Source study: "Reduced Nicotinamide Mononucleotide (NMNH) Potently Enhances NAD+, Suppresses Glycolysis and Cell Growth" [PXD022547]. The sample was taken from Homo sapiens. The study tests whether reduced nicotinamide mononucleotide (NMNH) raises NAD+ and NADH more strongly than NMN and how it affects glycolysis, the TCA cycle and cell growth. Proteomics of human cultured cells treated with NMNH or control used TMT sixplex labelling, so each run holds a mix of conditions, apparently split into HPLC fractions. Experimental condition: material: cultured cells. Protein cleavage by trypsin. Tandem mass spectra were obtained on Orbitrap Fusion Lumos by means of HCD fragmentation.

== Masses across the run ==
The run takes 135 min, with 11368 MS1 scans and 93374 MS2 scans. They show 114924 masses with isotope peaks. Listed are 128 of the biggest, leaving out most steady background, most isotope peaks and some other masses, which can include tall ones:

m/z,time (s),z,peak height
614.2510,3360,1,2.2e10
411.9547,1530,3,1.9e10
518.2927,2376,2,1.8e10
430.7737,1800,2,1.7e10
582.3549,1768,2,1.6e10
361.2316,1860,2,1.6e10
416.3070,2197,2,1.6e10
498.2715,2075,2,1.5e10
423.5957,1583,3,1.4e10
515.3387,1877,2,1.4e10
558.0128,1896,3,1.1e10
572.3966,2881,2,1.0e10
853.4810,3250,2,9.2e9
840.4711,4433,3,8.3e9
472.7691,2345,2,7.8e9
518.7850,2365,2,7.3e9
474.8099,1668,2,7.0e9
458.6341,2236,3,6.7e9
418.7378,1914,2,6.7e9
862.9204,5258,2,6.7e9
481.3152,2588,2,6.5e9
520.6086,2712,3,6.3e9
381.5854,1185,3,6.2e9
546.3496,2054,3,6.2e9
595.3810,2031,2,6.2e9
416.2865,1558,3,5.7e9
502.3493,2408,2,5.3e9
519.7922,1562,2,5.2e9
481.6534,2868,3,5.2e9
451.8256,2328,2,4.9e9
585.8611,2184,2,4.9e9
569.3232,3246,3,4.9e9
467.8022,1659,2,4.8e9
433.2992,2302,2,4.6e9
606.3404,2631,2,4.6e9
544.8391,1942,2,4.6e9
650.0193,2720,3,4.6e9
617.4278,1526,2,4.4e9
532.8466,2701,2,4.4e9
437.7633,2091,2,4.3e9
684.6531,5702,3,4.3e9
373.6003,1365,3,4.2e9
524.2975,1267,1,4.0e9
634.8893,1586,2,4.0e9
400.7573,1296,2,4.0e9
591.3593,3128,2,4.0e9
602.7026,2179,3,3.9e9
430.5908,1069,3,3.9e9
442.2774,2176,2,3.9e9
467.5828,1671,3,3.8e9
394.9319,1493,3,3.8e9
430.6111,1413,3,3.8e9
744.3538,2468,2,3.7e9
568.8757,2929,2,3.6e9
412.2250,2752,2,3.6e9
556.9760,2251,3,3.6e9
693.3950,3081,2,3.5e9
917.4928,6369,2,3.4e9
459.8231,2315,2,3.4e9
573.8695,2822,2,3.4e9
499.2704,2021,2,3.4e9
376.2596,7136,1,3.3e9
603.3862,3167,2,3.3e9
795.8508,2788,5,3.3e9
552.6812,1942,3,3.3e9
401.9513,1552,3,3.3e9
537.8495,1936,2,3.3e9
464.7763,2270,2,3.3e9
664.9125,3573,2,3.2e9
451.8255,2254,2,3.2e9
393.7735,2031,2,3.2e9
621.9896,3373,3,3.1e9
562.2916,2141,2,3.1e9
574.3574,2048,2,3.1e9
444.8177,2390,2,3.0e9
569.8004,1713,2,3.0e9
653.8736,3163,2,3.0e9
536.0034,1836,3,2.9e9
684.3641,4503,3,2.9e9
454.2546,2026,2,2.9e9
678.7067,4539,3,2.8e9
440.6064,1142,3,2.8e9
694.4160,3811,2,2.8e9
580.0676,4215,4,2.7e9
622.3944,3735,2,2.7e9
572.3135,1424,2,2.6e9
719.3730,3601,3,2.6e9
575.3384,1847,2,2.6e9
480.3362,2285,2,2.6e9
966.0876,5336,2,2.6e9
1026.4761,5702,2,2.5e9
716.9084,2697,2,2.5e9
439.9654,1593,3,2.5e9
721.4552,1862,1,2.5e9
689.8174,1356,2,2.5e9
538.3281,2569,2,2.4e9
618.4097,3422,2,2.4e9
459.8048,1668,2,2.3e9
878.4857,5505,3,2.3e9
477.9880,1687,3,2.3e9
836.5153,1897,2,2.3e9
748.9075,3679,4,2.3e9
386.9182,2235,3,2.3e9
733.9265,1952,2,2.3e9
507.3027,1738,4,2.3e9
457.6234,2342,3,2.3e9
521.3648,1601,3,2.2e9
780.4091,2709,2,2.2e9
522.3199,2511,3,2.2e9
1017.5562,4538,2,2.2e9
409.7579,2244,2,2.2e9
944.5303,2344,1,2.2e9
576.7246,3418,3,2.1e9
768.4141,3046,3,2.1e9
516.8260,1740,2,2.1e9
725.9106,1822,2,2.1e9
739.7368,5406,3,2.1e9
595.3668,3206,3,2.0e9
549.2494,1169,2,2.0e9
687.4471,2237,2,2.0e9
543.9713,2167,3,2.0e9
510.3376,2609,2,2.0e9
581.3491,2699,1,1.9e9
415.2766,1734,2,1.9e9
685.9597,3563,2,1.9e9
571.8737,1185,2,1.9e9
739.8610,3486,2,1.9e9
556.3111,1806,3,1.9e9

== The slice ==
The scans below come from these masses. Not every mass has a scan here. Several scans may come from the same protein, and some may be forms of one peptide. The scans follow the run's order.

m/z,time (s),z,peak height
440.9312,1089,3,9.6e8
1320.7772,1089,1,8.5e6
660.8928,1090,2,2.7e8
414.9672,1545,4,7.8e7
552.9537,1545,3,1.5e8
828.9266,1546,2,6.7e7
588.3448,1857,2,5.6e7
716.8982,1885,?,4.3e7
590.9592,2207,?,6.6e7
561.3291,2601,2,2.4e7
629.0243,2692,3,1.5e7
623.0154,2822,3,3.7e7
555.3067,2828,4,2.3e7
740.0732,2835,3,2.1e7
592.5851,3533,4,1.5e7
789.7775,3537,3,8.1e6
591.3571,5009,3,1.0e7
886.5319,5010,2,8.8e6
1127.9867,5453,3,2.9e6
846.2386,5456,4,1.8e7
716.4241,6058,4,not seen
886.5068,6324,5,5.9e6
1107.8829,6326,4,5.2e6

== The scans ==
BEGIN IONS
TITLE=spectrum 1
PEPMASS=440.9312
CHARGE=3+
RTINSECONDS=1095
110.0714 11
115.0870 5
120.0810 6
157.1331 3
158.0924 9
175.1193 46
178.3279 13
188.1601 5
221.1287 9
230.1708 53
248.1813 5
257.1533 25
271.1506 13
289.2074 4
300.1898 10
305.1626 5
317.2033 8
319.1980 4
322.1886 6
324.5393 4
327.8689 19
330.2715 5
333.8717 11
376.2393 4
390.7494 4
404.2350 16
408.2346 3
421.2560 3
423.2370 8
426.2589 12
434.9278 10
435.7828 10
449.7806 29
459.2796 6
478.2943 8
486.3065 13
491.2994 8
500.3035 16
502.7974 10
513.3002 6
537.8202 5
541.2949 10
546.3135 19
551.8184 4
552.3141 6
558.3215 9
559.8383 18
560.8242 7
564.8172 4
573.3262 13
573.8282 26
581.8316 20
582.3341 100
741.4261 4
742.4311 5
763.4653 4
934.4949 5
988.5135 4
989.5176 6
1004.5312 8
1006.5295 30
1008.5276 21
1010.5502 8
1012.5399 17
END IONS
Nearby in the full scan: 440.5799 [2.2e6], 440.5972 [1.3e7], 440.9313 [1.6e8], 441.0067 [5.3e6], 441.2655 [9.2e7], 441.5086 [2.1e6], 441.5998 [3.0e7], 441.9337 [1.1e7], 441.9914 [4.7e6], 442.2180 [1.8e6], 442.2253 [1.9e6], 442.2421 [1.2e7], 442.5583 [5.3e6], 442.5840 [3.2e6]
ID: (+229.16)-SSHK(+229.16)TFR (prob. 99%)
Protein: Large ribosomal subunit protein eL39 (RPL39, P62891)
Peak labels:
230.17,cleaved tag
175.12,y1
449.78,b4^2
500.30,b5^2
404.24,b2
271.15,b3^2
110.07,imm H
434.93,p-18^3
541.29,b3
502.80,y6^2
158.09,y1-17
491.30,b5-18^2
317.20,b1
423.24,y3
513.30,a3
120.08,imm F
322.19,y2
459.28,y5^2
305.16,y2-17
289.21,a1
763.47,y4-17
376.24,a2
390.75,y4^2

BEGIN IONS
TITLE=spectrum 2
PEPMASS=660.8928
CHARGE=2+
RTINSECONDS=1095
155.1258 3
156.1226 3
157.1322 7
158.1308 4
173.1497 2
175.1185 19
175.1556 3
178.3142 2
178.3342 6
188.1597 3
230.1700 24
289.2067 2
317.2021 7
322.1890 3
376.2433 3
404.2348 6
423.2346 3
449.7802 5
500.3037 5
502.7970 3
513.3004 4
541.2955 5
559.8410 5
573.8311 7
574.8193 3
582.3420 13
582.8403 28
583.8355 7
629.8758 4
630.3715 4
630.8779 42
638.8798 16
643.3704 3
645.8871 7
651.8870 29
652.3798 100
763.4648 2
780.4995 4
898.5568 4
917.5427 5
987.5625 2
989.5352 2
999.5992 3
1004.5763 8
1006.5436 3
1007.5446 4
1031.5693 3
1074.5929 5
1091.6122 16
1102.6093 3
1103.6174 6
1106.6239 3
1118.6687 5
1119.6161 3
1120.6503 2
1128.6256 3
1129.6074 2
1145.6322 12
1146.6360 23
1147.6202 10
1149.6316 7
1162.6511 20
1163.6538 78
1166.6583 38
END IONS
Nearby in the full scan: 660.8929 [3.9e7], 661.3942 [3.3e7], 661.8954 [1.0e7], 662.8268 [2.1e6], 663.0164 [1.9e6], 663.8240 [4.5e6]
Same neutral mass as scan 1, in a different charge state and at about the same time. Recurring here: that scan's b2, b3, b4^2, b5^2, y1, y2, y3 and y6^2.
ID: (+229.16)-SSHK(+229.16)TFR (prob. 99%)
Protein: Large ribosomal subunit protein eL39 (RPL39, P62891)
Peak labels:
652.38,p-17^2
651.89,p-18^2
230.17,cleaved tag
175.12,y1
1004.58,y6
573.83,b6^2
317.20,b1
404.23,b2
541.30,b3
500.30,b5^2
449.78,b4^2
917.54,y5
898.56,b4
780.50,y4
513.30,a3
322.19,y2
423.23,y3
502.80,y6^2
999.60,b5
376.24,a2
289.21,a1
987.56,y6-17
763.46,y4-17

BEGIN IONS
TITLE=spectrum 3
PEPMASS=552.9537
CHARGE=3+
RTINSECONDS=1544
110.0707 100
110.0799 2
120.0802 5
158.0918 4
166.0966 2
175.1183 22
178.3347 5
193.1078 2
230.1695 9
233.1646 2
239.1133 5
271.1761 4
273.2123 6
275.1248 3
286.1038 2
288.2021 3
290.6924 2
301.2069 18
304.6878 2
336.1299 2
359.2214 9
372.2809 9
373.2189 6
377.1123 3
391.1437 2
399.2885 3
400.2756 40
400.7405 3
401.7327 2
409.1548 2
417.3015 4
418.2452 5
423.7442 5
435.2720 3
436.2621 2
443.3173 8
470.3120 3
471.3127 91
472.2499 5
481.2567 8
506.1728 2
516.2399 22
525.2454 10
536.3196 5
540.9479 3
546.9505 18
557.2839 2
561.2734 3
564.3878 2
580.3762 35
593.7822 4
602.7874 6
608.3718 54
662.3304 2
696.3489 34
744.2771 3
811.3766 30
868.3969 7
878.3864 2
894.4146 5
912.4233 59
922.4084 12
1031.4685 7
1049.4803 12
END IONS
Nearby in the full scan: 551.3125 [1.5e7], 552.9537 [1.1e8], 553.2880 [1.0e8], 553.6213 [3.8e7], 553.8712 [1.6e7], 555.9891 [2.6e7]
ID: (+229.16)-AVAHHTDC(+57.02)TFIR (prob. 99%)
Protein: 26S proteasome regulatory subunit 8 (PSMC5, P62195)
Peak labels:
110.07,imm H
471.31,b3
912.42,y7
608.37,b4
400.28,b2
580.38,a4
696.35,y5
811.38,y6
175.12,y1
516.24,y8-18^2
546.95,p-18^3
301.21,b1
1049.48,y8
525.25,y8^2
372.28,a2
230.17,cleaved tag
481.26,b7^2
443.32,a3
1031.47,y8-18
602.79,b9-18^2
373.22,b5^2
273.21,a1
239.11,int HT
894.41,y7-18
536.32,y4
120.08,imm F
423.74,b6^2
418.25,y3-17
472.25,b7-18^2
271.18,y2-17
158.09,y1-17
561.27,b8^2
435.27,y3
275.12,int HH
288.20,y2
377.11,int TDC(+57.02)
409.15,int C(+57.02)TF
391.14,int C(+57.02)TF-18
304.69,b4^2

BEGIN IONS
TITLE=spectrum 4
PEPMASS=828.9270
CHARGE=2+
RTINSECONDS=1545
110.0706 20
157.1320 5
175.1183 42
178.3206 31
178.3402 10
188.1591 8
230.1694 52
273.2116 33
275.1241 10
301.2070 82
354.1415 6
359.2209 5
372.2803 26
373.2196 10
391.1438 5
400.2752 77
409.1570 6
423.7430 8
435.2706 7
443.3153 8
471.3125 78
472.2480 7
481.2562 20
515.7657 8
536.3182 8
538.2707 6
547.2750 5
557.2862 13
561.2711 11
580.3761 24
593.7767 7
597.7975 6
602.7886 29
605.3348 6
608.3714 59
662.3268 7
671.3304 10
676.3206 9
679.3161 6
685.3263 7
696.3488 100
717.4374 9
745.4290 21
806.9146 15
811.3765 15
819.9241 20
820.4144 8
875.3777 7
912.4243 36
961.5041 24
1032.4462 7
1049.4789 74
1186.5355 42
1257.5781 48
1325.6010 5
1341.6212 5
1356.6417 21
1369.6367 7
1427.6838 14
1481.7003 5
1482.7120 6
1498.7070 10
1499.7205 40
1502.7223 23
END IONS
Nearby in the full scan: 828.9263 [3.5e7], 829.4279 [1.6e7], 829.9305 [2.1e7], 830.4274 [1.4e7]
The same neutral mass as scan 3, at another charge and at about the same time. Shared peaks include scan 3's b8^2, y1, y3, y4, y5, y6, y7 and y8.
ID: (+229.16)-AVAHHTDC(+57.02)TFIR (prob. 99%)
Protein: 26S proteasome regulatory subunit 8 (PSMC5, P62195)
Peak labels:
696.35,y5
301.21,b1
471.31,b3
400.28,b2
1049.48,y8
608.37,b4
230.17,cleaved tag
1257.58,y10
175.12,y1
1186.54,y9
912.42,y7
273.21,a1
602.79,b9-18^2
372.28,a2
961.50,b7
580.38,a4
745.43,b5
1356.64,y11
481.26,b7^2
819.92,p-18^2
110.07,imm H
811.38,y6
561.27,b8^2
275.12,int HH
676.32,b10-18^2
717.44,a5
423.74,b6^2
536.32,y4
443.32,a3
820.41,p-17^2
685.33,b10^2
472.25,b7-18^2
435.27,y3
1032.45,y8-17
593.78,y9^2
354.14,int HTD
679.32,y5-17

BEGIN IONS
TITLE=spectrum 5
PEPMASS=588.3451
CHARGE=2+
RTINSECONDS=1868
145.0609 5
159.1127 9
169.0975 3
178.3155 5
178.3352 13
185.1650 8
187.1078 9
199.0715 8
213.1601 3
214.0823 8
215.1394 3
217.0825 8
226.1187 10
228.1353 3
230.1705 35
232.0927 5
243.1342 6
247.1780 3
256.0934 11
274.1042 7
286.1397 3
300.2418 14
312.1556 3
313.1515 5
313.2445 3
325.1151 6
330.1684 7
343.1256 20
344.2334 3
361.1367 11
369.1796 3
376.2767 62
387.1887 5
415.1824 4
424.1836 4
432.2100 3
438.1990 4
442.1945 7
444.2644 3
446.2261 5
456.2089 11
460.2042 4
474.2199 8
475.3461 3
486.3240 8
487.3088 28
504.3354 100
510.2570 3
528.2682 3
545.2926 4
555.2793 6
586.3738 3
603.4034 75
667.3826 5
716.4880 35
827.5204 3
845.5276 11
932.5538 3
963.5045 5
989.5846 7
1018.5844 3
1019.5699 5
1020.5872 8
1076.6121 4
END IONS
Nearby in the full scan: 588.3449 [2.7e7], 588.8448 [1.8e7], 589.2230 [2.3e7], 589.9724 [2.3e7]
ID: VSGSELVQK(+229.16) (prob. 99%)
Protein: 26S proteasome regulatory subunit 8 (PSMC5, P62195)
Peak labels:
504.34,y2
603.40,y3
376.28,y1
716.49,y4
230.17,cleaved tag
487.31,y2-17
361.14,int SGSE
256.09,int GSE-18
845.53,y5
226.12,b3-18
159.11,a2
187.11,b2
486.32,y2-18
214.08,int SGS-18
199.07,int SE-18
185.17,int LV-28
217.08,int SE
330.17,int SEL
989.58,y7
442.19,b5-18
274.10,int GSE
555.28,b6-18
243.13,int EL
145.06,int SG
387.19,int GSEL
232.09,int SGS
313.15,b4-18
1076.61,y8
460.20,b5
312.16,int SEL-18
215.14,int EL-28
213.16,int LV
932.55,y6
228.14,int VQ
432.21,a5
586.37,y3-17
827.52,y5-18
169.10,b2-18

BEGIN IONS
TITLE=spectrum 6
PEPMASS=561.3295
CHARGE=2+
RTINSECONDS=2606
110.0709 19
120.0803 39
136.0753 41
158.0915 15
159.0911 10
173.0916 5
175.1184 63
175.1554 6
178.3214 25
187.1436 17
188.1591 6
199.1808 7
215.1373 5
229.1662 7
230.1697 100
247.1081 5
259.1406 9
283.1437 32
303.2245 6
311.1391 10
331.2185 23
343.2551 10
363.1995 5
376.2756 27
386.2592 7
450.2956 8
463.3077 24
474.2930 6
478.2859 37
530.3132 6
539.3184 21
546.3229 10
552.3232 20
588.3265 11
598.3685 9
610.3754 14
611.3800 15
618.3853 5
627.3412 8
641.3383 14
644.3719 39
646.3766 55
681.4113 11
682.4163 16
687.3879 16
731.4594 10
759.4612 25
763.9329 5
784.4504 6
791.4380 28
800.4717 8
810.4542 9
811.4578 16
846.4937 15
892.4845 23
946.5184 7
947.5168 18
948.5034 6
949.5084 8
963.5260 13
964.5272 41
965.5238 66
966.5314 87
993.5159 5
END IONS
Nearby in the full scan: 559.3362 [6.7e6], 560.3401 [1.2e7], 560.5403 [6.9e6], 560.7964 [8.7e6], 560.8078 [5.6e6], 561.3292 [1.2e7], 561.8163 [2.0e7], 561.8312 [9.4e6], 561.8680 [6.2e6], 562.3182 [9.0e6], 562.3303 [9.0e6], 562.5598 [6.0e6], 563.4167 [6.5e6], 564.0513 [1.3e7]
ID: (+229.16)-TFPALSTR (prob. 99%)
Protein: Neuropilin-1 (NRP1, O14786)
Peak labels:
230.17,cleaved tag
175.12,y1
646.38,b4
120.08,imm F
644.37,y6
478.29,b2
791.44,y7
759.46,b5
331.22,b1
552.32,p-18^2
846.49,b6
158.09,y1-17
259.14,y2-17
627.34,y6-17
450.30,a2
303.22,a1
618.39,a4
363.20,y3

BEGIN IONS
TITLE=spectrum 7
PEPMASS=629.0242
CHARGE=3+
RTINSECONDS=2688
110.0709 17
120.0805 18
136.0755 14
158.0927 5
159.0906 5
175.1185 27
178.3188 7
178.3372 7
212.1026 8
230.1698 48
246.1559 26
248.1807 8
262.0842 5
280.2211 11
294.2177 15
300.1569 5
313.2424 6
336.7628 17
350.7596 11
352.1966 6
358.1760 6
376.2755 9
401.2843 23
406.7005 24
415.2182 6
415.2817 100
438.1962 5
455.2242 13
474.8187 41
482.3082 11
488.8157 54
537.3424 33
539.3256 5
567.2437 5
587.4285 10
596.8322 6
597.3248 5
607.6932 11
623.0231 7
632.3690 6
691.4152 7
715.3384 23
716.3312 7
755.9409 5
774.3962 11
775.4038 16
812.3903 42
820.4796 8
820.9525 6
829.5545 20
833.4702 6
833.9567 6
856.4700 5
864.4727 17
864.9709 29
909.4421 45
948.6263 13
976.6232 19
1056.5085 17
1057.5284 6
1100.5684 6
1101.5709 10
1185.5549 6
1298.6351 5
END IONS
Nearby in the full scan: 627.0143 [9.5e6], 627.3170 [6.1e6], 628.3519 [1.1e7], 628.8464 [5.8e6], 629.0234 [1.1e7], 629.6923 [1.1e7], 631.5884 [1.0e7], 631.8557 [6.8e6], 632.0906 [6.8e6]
ID: (+229.16)-K(+229.16)IEFPPPNEEAR (prob. 99%)
Protein: 26S proteasome regulatory subunit 8 (PSMC5, P62195)
Peak labels:
415.28,b3^2
488.82,b4^2
230.17,cleaved tag
909.44,y8
812.39,y7
537.34,b5^2
175.12,y1
246.16,y2
406.70,y7^2
715.34,y6
829.55,b3
976.62,b4
120.08,imm F
1056.51,y9
294.22,b1^2
948.63,a4
455.22,y8^2
350.76,b2^2
587.43,b1
212.10,int PN
691.42,b8^2
623.02,p-18^3
358.18,y6^2
1185.55,y10
567.24,int PPNEE
158.09,y1-17
438.20,int PPNE
1298.64,y11
755.94,b9^2

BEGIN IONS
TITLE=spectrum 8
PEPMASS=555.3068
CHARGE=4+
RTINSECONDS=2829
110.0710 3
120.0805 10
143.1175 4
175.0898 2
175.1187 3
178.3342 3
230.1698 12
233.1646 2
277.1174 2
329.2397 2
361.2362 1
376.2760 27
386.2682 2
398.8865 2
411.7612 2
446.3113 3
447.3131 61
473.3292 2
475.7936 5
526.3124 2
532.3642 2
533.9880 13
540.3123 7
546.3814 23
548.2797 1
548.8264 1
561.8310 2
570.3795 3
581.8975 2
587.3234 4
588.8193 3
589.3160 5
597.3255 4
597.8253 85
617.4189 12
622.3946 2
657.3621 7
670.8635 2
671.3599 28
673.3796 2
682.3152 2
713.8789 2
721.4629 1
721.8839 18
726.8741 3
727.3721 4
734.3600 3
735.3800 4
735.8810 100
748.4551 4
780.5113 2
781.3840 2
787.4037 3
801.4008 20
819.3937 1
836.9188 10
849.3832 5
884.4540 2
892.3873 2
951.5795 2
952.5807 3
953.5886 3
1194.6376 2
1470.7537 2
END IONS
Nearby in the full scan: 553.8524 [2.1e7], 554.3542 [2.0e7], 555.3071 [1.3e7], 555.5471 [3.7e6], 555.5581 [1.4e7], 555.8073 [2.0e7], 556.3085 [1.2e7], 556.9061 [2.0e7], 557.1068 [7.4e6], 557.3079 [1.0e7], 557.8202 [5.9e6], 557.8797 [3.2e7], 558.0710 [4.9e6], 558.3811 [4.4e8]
ID: (+229.16)-RVHVTQEDFEMAVAK(+229.16) (prob. 99%)
Protein: 26S proteasome regulatory subunit 8 (PSMC5, P62195)
Peak labels:
735.88,b10^2
597.83,b8^2
447.31,y2
671.36,b9^2
376.28,y1
546.38,y3
801.40,b11^2
230.17,cleaved tag
617.42,y4
120.08,imm F
836.92,b12^2
540.31,b7^2
589.32,b8-17^2
475.79,b6^2
748.46,y5
727.37,b10-17^2
726.87,b10-18^2
110.07,imm H
588.82,b8-18^2
398.89,b8^3
1194.64,b8
277.12,int FE
411.76,b5^2
1470.75,b10
386.27,b1
622.39,b3
721.46,b4
361.24,b4^2

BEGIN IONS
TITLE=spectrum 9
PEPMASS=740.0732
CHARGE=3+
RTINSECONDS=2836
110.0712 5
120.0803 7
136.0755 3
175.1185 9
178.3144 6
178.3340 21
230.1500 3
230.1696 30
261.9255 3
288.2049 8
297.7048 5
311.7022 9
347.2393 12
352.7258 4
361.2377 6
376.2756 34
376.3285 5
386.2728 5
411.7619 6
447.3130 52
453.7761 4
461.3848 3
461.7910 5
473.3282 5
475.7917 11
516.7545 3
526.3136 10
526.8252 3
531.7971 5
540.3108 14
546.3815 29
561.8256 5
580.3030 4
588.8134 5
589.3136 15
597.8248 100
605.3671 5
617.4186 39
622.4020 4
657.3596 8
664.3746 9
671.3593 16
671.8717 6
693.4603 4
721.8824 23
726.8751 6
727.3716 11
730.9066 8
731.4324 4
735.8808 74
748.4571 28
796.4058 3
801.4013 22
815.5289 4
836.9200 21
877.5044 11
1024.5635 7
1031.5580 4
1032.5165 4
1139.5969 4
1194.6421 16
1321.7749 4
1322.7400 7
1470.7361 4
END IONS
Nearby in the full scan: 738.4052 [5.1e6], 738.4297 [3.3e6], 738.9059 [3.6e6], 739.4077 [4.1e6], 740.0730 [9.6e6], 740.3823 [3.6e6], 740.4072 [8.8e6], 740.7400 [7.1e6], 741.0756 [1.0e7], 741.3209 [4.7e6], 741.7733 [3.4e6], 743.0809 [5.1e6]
Same neutral mass as scan 8, in a different charge state and at about the same time. Shared peaks include that scan's b10^2, b11^2, b12^2, y1, y2, y3, y4 and y5.
ID: (+229.16)-RVHVTQEDFEMAVAK(+229.16) (prob. 99%)
Protein: 26S proteasome regulatory subunit 8 (PSMC5, P62195)
Peak labels:
597.82,b8^2
735.88,b10^2
447.31,y2
617.42,y4
376.28,y1
230.17,cleaved tag
546.38,y3
748.46,y5
801.40,b11^2
836.92,b12^2
671.36,b9^2
1194.64,b8
589.31,b8-17^2
540.31,b7^2
475.79,b6^2
727.37,b10-17^2
877.50,y6
311.70,b3^2
1024.56,y7
120.08,imm F
726.88,b10-18^2
411.76,b5^2
361.24,b4^2
386.27,b1
531.80,b7-17^2
110.07,imm H
605.37,b3-17
731.43,y5-17
1139.60,y8
352.73,b4-17^2
622.40,b3

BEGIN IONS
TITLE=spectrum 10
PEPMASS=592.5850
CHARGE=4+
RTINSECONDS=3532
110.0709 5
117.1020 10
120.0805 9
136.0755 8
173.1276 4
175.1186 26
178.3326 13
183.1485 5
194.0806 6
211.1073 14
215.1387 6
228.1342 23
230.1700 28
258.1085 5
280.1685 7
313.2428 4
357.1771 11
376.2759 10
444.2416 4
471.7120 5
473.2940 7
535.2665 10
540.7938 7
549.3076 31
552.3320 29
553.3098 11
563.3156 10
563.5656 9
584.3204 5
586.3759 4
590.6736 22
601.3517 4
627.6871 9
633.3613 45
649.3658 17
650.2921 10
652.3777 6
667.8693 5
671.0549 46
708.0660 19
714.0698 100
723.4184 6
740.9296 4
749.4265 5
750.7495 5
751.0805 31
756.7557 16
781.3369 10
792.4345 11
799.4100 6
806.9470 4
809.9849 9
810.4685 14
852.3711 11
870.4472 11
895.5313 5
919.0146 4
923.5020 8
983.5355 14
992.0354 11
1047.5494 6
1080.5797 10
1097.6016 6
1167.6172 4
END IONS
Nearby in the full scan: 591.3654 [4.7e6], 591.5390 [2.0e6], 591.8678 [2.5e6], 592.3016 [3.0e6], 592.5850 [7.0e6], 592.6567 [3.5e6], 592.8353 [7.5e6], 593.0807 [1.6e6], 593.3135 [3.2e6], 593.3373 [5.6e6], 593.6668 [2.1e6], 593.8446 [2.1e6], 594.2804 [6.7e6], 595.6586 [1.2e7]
ID: VQELQDK(+229.16)LSPLAQELRDR (prob. 99%)
Protein: Apolipoprotein A-I (APOA1, P15497, Bos taurus), a common contaminant
Peak labels:
714.07,y16^3
671.05,y15^3
633.36,y14^3
549.31,y9^2
552.33,y12^3
230.17,cleaved tag
175.12,y1
228.13,b2
590.67,y13^3
649.37,y11^2
756.76,y17^3
983.54,y8-17
211.11,b2-17
357.18,b3
870.45,y7-17
1080.58,y9-17
540.79,y9-17^2
280.17,y4^2
473.29,int DK(+229.16)
1097.60,y9
799.41,y6-17
258.11,int QE
740.93,b11^2
601.35,int QDK(+229.16)
444.24,y7^2
1167.62,y10-17
586.38,int DK(+229.16)L

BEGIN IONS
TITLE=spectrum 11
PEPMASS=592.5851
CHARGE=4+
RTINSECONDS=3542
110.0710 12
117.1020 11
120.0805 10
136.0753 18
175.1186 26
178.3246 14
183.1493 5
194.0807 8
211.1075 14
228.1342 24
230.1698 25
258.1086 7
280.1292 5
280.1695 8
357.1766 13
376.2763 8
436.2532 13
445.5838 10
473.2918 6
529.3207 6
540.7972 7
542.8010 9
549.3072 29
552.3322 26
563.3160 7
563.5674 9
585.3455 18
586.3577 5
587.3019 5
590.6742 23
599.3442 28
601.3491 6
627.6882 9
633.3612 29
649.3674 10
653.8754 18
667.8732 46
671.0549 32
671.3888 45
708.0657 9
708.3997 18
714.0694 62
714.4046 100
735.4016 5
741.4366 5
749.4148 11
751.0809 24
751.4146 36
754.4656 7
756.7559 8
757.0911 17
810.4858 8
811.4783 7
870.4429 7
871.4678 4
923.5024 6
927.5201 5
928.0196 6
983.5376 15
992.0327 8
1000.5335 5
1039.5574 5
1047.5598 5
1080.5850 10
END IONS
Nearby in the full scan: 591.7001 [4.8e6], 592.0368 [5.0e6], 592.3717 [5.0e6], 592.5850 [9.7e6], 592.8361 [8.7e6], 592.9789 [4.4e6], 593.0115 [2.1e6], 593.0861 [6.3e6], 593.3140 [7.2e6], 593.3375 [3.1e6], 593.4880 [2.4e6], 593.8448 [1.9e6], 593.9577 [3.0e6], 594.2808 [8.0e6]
The same precursor as scan 10 and at about the same time. Recurring here: that scan's y9^2, y11^2, y12^3, y13^3, y14^3, y15^3, y16^3 and y17^3.
ID: VQELQDK(+229.16)LSPLAQELRDR (prob. 99%)
Protein: Apolipoprotein A-I (APOA1, P15497, Bos taurus), a common contaminant
Peak labels:
714.40,y16^3 13C
714.07,y16^3
671.39,y15^3 13C
671.05,y15^3
633.36,y14^3
549.31,y9^2
175.12,y1
552.33,y12^3
230.17,cleaved tag
228.13,b2
590.67,y13^3
757.09,y17^3 13C
211.11,b2-17
357.18,b3
1080.59,y9-17
649.37,y11^2
756.76,y17^3
280.17,y4^2
870.44,y7-17
540.80,y9-17^2
601.35,int QDK(+229.16)

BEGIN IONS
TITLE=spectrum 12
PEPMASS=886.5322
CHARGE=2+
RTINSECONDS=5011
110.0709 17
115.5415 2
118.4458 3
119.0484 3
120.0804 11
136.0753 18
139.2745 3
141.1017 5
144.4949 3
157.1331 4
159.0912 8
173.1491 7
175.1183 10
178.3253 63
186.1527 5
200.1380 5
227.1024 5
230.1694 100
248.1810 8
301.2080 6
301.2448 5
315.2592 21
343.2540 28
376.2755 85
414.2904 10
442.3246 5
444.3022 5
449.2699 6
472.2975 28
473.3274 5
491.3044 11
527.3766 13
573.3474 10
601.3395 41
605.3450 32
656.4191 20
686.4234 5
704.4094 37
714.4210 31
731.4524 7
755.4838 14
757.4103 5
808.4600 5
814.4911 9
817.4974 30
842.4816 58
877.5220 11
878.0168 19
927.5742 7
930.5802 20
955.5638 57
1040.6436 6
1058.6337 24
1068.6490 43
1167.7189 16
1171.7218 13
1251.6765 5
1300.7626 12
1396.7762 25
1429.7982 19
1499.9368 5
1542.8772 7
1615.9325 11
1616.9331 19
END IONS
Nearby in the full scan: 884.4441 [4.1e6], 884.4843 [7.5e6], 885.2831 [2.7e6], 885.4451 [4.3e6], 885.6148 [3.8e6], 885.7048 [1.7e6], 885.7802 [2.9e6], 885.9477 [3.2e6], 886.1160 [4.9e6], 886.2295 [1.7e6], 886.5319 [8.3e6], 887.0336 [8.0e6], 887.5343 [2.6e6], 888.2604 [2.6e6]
ID: (+229.16)-IEELQLIVNDK(+229.16) (prob. 99%)
Protein: 26S proteasome regulatory subunit 8 (PSMC5, P62195)
Peak labels:
230.17,cleaved tag
376.28,y1
842.48,b5
955.56,b6
1068.65,b7
601.34,b3
704.41,y4
605.35,y3
714.42,b4
817.50,y5
472.30,b2
343.25,b1
1396.78,b10
1058.63,y7
315.26,a1
930.58,y6
878.02,p-17^2
1429.80,y10
1167.72,b8
1171.72,y8
1300.76,y9
491.30,y2
877.52,p-18^2
573.35,a3
814.49,a5
927.57,a6
444.30,a2
686.42,a4

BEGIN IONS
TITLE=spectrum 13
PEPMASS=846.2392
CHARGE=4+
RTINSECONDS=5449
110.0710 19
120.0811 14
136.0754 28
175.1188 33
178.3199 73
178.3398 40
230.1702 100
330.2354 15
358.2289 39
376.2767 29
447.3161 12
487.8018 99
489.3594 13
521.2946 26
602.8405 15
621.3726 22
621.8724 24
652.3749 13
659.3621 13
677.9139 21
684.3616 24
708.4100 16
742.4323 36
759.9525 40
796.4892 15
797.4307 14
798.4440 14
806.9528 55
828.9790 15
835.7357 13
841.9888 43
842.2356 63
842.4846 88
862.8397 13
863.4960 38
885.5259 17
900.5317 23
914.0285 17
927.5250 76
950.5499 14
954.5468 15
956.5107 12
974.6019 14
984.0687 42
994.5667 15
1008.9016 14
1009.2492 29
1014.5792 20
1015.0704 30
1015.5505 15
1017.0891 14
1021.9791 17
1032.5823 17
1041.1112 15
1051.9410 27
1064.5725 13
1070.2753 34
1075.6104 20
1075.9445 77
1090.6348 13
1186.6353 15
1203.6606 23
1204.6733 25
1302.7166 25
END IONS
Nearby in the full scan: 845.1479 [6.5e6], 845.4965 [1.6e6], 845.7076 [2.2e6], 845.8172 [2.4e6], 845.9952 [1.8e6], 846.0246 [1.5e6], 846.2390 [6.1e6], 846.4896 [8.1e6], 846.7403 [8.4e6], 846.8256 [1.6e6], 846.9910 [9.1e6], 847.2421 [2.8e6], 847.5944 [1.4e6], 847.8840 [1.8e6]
ID: (+229.16)-QYYLSK(+229.16)IEELQLIVNDK(+229.16)SQNLR (prob. 99%)
Protein: 26S proteasome regulatory subunit 8 (PSMC5, P62195)
Peak labels:
230.17,cleaved tag
487.80,y6^2
842.48,p-17^4 13C2
927.53,b11^2
842.24,p-17^4 13C
806.95,b9^2
841.99,p-17^4
984.07,b12^2
358.23,b1
863.50,b10^2
742.43,b8^2
175.12,y1
136.08,imm Y
521.29,b2
1204.67,b16^2
1302.72,y9
684.36,b3
621.87,b6^2 13C
1203.66,y8
621.37,b6^2
677.91,b7^2
1014.58,y15^2
885.53,y13^2
708.41,y10^2
1186.64,y8-17
330.24,a1
828.98,y12^2
954.55,y20^3
1008.90,y21^3
797.43,b4
974.60,y6
798.44,b9-17^2

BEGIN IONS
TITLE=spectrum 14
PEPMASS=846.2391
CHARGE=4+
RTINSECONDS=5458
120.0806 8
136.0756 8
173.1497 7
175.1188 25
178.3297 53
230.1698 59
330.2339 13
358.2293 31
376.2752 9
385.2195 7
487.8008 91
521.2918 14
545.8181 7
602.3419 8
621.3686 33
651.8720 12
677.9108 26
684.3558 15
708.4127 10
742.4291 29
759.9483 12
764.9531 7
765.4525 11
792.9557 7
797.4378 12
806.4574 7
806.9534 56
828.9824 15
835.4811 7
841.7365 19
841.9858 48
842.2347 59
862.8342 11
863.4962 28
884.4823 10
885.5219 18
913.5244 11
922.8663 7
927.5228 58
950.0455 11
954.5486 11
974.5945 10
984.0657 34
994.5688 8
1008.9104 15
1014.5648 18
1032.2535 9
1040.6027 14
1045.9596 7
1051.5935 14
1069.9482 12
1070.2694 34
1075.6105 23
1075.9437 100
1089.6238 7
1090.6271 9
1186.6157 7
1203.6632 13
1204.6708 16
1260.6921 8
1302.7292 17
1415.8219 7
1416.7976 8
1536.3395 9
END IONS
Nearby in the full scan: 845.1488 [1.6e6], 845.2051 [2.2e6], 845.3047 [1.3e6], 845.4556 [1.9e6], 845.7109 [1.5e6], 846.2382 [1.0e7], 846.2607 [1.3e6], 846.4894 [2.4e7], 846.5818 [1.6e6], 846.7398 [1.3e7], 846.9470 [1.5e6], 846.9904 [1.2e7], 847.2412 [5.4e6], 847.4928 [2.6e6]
Same precursor as scan 13 and at about the same time. Recurring here: scan 13's y8, y9, y10^2, y12^2, y13^2, y15^2, y20^3 and y21^3.
ID: (+229.16)-QYYLSK(+229.16)IEELQLIVNDK(+229.16)SQNLR (prob. 99%)
Protein: 26S proteasome regulatory subunit 8 (PSMC5, P62195)
Peak labels:
487.80,y6^2
842.23,p-17^4 13C
230.17,cleaved tag
927.52,b11^2
806.95,b9^2
841.99,p-17^4
984.07,b12^2
621.37,b6^2
358.23,b1
742.43,b8^2
863.50,b10^2
677.91,b7^2
175.12,y1
841.74,p-18^4
885.52,y13^2
1014.56,y15^2
1302.73,y9
1204.67,b16^2
1008.91,y21^3
828.98,y12^2
684.36,b3
1040.60,b13^2
521.29,b2
1203.66,y8
330.23,a1
651.87,y9^2
1069.95,b21^3
797.44,b4
765.45,y11^2 13C
950.05,y14^2
954.55,y20^3
708.41,y10^2
974.59,y6
1090.63,y7 13C
1032.25,b20^3
136.08,imm Y
602.34,y8^2
385.22,y3-17
1415.82,y10
1089.62,y7
764.95,y11^2

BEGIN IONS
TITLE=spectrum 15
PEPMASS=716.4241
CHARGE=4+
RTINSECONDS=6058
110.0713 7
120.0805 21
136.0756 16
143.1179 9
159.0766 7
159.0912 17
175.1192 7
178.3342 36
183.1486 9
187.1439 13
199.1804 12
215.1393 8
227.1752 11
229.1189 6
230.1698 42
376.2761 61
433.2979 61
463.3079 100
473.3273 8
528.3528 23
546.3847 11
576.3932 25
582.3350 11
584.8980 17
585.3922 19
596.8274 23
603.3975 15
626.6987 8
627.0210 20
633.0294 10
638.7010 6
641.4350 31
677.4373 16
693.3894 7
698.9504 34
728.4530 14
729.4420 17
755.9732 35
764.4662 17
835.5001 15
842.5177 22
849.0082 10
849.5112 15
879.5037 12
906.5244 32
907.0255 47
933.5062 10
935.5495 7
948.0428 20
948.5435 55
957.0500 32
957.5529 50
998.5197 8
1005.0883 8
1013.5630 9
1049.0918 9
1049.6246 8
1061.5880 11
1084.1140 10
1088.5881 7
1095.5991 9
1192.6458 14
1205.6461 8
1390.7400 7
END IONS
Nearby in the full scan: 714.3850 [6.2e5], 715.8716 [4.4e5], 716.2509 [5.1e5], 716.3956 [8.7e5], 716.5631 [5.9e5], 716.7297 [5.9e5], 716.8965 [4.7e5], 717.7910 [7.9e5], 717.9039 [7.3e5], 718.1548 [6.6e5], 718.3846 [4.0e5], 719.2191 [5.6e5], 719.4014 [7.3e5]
ID: (+229.16)-QLNLK(+229.16)LLDNWDTLASTLSK(+229.16) selected as M+2 (prob. 99%)
Protein: Apolipoprotein A-I (APOA1, P15497, Bos taurus), a common contaminant
Peak labels:
463.31,y2
376.28,y1
948.54,b12-17^2
957.55,b12^2 13C
907.03,b11^2 13C
230.17,cleaved tag
755.97,b9^2
698.95,b8^2
906.52,b11^2
957.05,b12^2
641.44,b7^2
576.39,y3
528.35,b5^2
948.04,b12-18^2
585.39,int NLK(+229.16)
764.47,y5
159.09,imm W
584.90,b6^2
677.44,y4
849.51,b10^2 13C
835.50,y6
187.14,int TL-28
199.18,int LL-28
227.18,int LL
849.01,b10^2
1084.11,b15-17^2
1005.09,b13-17^2
1049.62,y8
215.14,int TL
159.08,int AS
229.12,int LD

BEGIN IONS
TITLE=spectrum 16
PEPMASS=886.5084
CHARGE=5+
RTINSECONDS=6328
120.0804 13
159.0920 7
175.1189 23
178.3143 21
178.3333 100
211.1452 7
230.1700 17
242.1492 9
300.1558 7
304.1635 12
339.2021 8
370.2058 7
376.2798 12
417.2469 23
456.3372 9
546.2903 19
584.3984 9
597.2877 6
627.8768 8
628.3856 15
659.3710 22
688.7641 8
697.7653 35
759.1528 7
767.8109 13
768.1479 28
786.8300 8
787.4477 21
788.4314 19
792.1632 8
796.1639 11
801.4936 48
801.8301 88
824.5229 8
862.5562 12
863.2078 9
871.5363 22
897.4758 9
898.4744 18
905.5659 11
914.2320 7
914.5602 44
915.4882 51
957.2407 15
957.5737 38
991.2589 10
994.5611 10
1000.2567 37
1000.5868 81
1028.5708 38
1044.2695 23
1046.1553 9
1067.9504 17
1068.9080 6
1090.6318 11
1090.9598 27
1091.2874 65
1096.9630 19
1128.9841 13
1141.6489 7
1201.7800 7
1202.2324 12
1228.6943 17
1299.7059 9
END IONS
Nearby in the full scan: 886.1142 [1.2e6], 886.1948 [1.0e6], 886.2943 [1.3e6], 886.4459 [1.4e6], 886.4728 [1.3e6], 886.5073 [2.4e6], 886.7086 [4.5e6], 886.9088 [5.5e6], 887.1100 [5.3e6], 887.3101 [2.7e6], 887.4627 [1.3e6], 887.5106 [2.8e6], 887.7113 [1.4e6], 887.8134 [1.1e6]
ID: (+229.16)-LLGALC(+57.02)LQRPPVVSK(+229.16)PLTPLQEEMASLLQQIEIER (prob. 99%)
Protein: Large ribosomal subunit protein mL46 (MRPL46, Q9H2W6)
Peak labels:
801.83,b18^3 13C
1000.59,b23^3 13C
915.49,y7
801.49,b18^3
1028.57,y8
957.57,b22^3 13C
1000.26,b23^3
697.77,b15^3
768.15,b17^3 13C
417.25,y3
175.12,y1
871.54,b20^3
659.37,y5
546.29,y4
898.47,y7-17
1228.69,y10
230.17,cleaved tag
957.24,b22^3
767.81,b17^3
304.16,y2
1046.16,b15^2
1299.71,y11
242.15,int LGA
456.34,b2
897.48,y7-18
584.40,b4
339.20,int PLQ
627.88,b9^2
1141.65,y9
914.23,b21^3
370.21,int LQQ
597.29,int PLQEE

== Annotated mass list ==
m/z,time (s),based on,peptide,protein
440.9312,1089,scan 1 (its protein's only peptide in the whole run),(+229.16)-SSHK(+229.16)TFR,RPL39 (rests on one peptide)
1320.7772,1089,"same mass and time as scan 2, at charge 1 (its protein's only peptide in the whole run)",(+229.16)-SSHK(+229.16)TFR,RPL39 (rests on one peptide)
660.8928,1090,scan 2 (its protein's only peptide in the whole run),(+229.16)-SSHK(+229.16)TFR,RPL39 (rests on one peptide)
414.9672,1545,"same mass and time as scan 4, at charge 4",(+229.16)-AVAHHTDC(+57.02)TFIR,PSMC5
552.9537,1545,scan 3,(+229.16)-AVAHHTDC(+57.02)TFIR,PSMC5
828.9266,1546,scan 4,(+229.16)-AVAHHTDC(+57.02)TFIR,PSMC5
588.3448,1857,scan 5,VSGSELVQK(+229.16),PSMC5
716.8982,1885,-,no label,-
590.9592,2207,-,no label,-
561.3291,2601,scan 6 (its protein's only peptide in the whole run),(+229.16)-TFPALSTR,NRP1 (rests on one peptide)
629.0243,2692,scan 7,(+229.16)-K(+229.16)IEFPPPNEEAR,PSMC5
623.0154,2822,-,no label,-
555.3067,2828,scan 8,(+229.16)-RVHVTQEDFEMAVAK(+229.16),PSMC5
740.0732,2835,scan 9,(+229.16)-RVHVTQEDFEMAVAK(+229.16),PSMC5
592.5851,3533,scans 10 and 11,VQELQDK(+229.16)LSPLAQELRDR,"APOA1 of Bos taurus, a contaminant"
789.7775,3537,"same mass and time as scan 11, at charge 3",VQELQDK(+229.16)LSPLAQELRDR,"APOA1 of Bos taurus, a contaminant"
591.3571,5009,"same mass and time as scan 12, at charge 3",(+229.16)-IEELQLIVNDK(+229.16),PSMC5
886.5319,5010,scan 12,(+229.16)-IEELQLIVNDK(+229.16),PSMC5
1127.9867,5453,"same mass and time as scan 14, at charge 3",(+229.16)-QYYLSK(+229.16)IEELQLIVNDK(+229.16)SQNLR,PSMC5
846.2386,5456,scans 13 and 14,(+229.16)-QYYLSK(+229.16)IEELQLIVNDK(+229.16)SQNLR,PSMC5
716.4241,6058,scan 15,(+229.16)-QLNLK(+229.16)LLDNWDTLASTLSK(+229.16) selected as M+2,"APOA1 of Bos taurus, a contaminant"
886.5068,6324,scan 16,(+229.16)-LLGALC(+57.02)LQRPPVVSK(+229.16)PLTPLQEEMASLLQQIEIER,MRPL46
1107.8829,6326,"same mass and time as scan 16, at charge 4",(+229.16)-LLGALC(+57.02)LQRPPVVSK(+229.16)PLTPLQEEMASLLQQIEIER,MRPL46

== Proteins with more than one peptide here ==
- Scans 3, 4, 5, 7, 8, 9, 12, 13 and 14: 6 peptides of 26S proteasome regulatory subunit 8 (PSMC5, P62195). These scans cover residues 22-43, 202-222, 314-325 and 375-389 of its 406 residues.
- Scans 10, 11 and 15: 2 peptides of Apolipoprotein A-I (APOA1, P15497, Bos taurus), a common contaminant. These scans cover residues 64-82 and 157-174 of its 265 residues.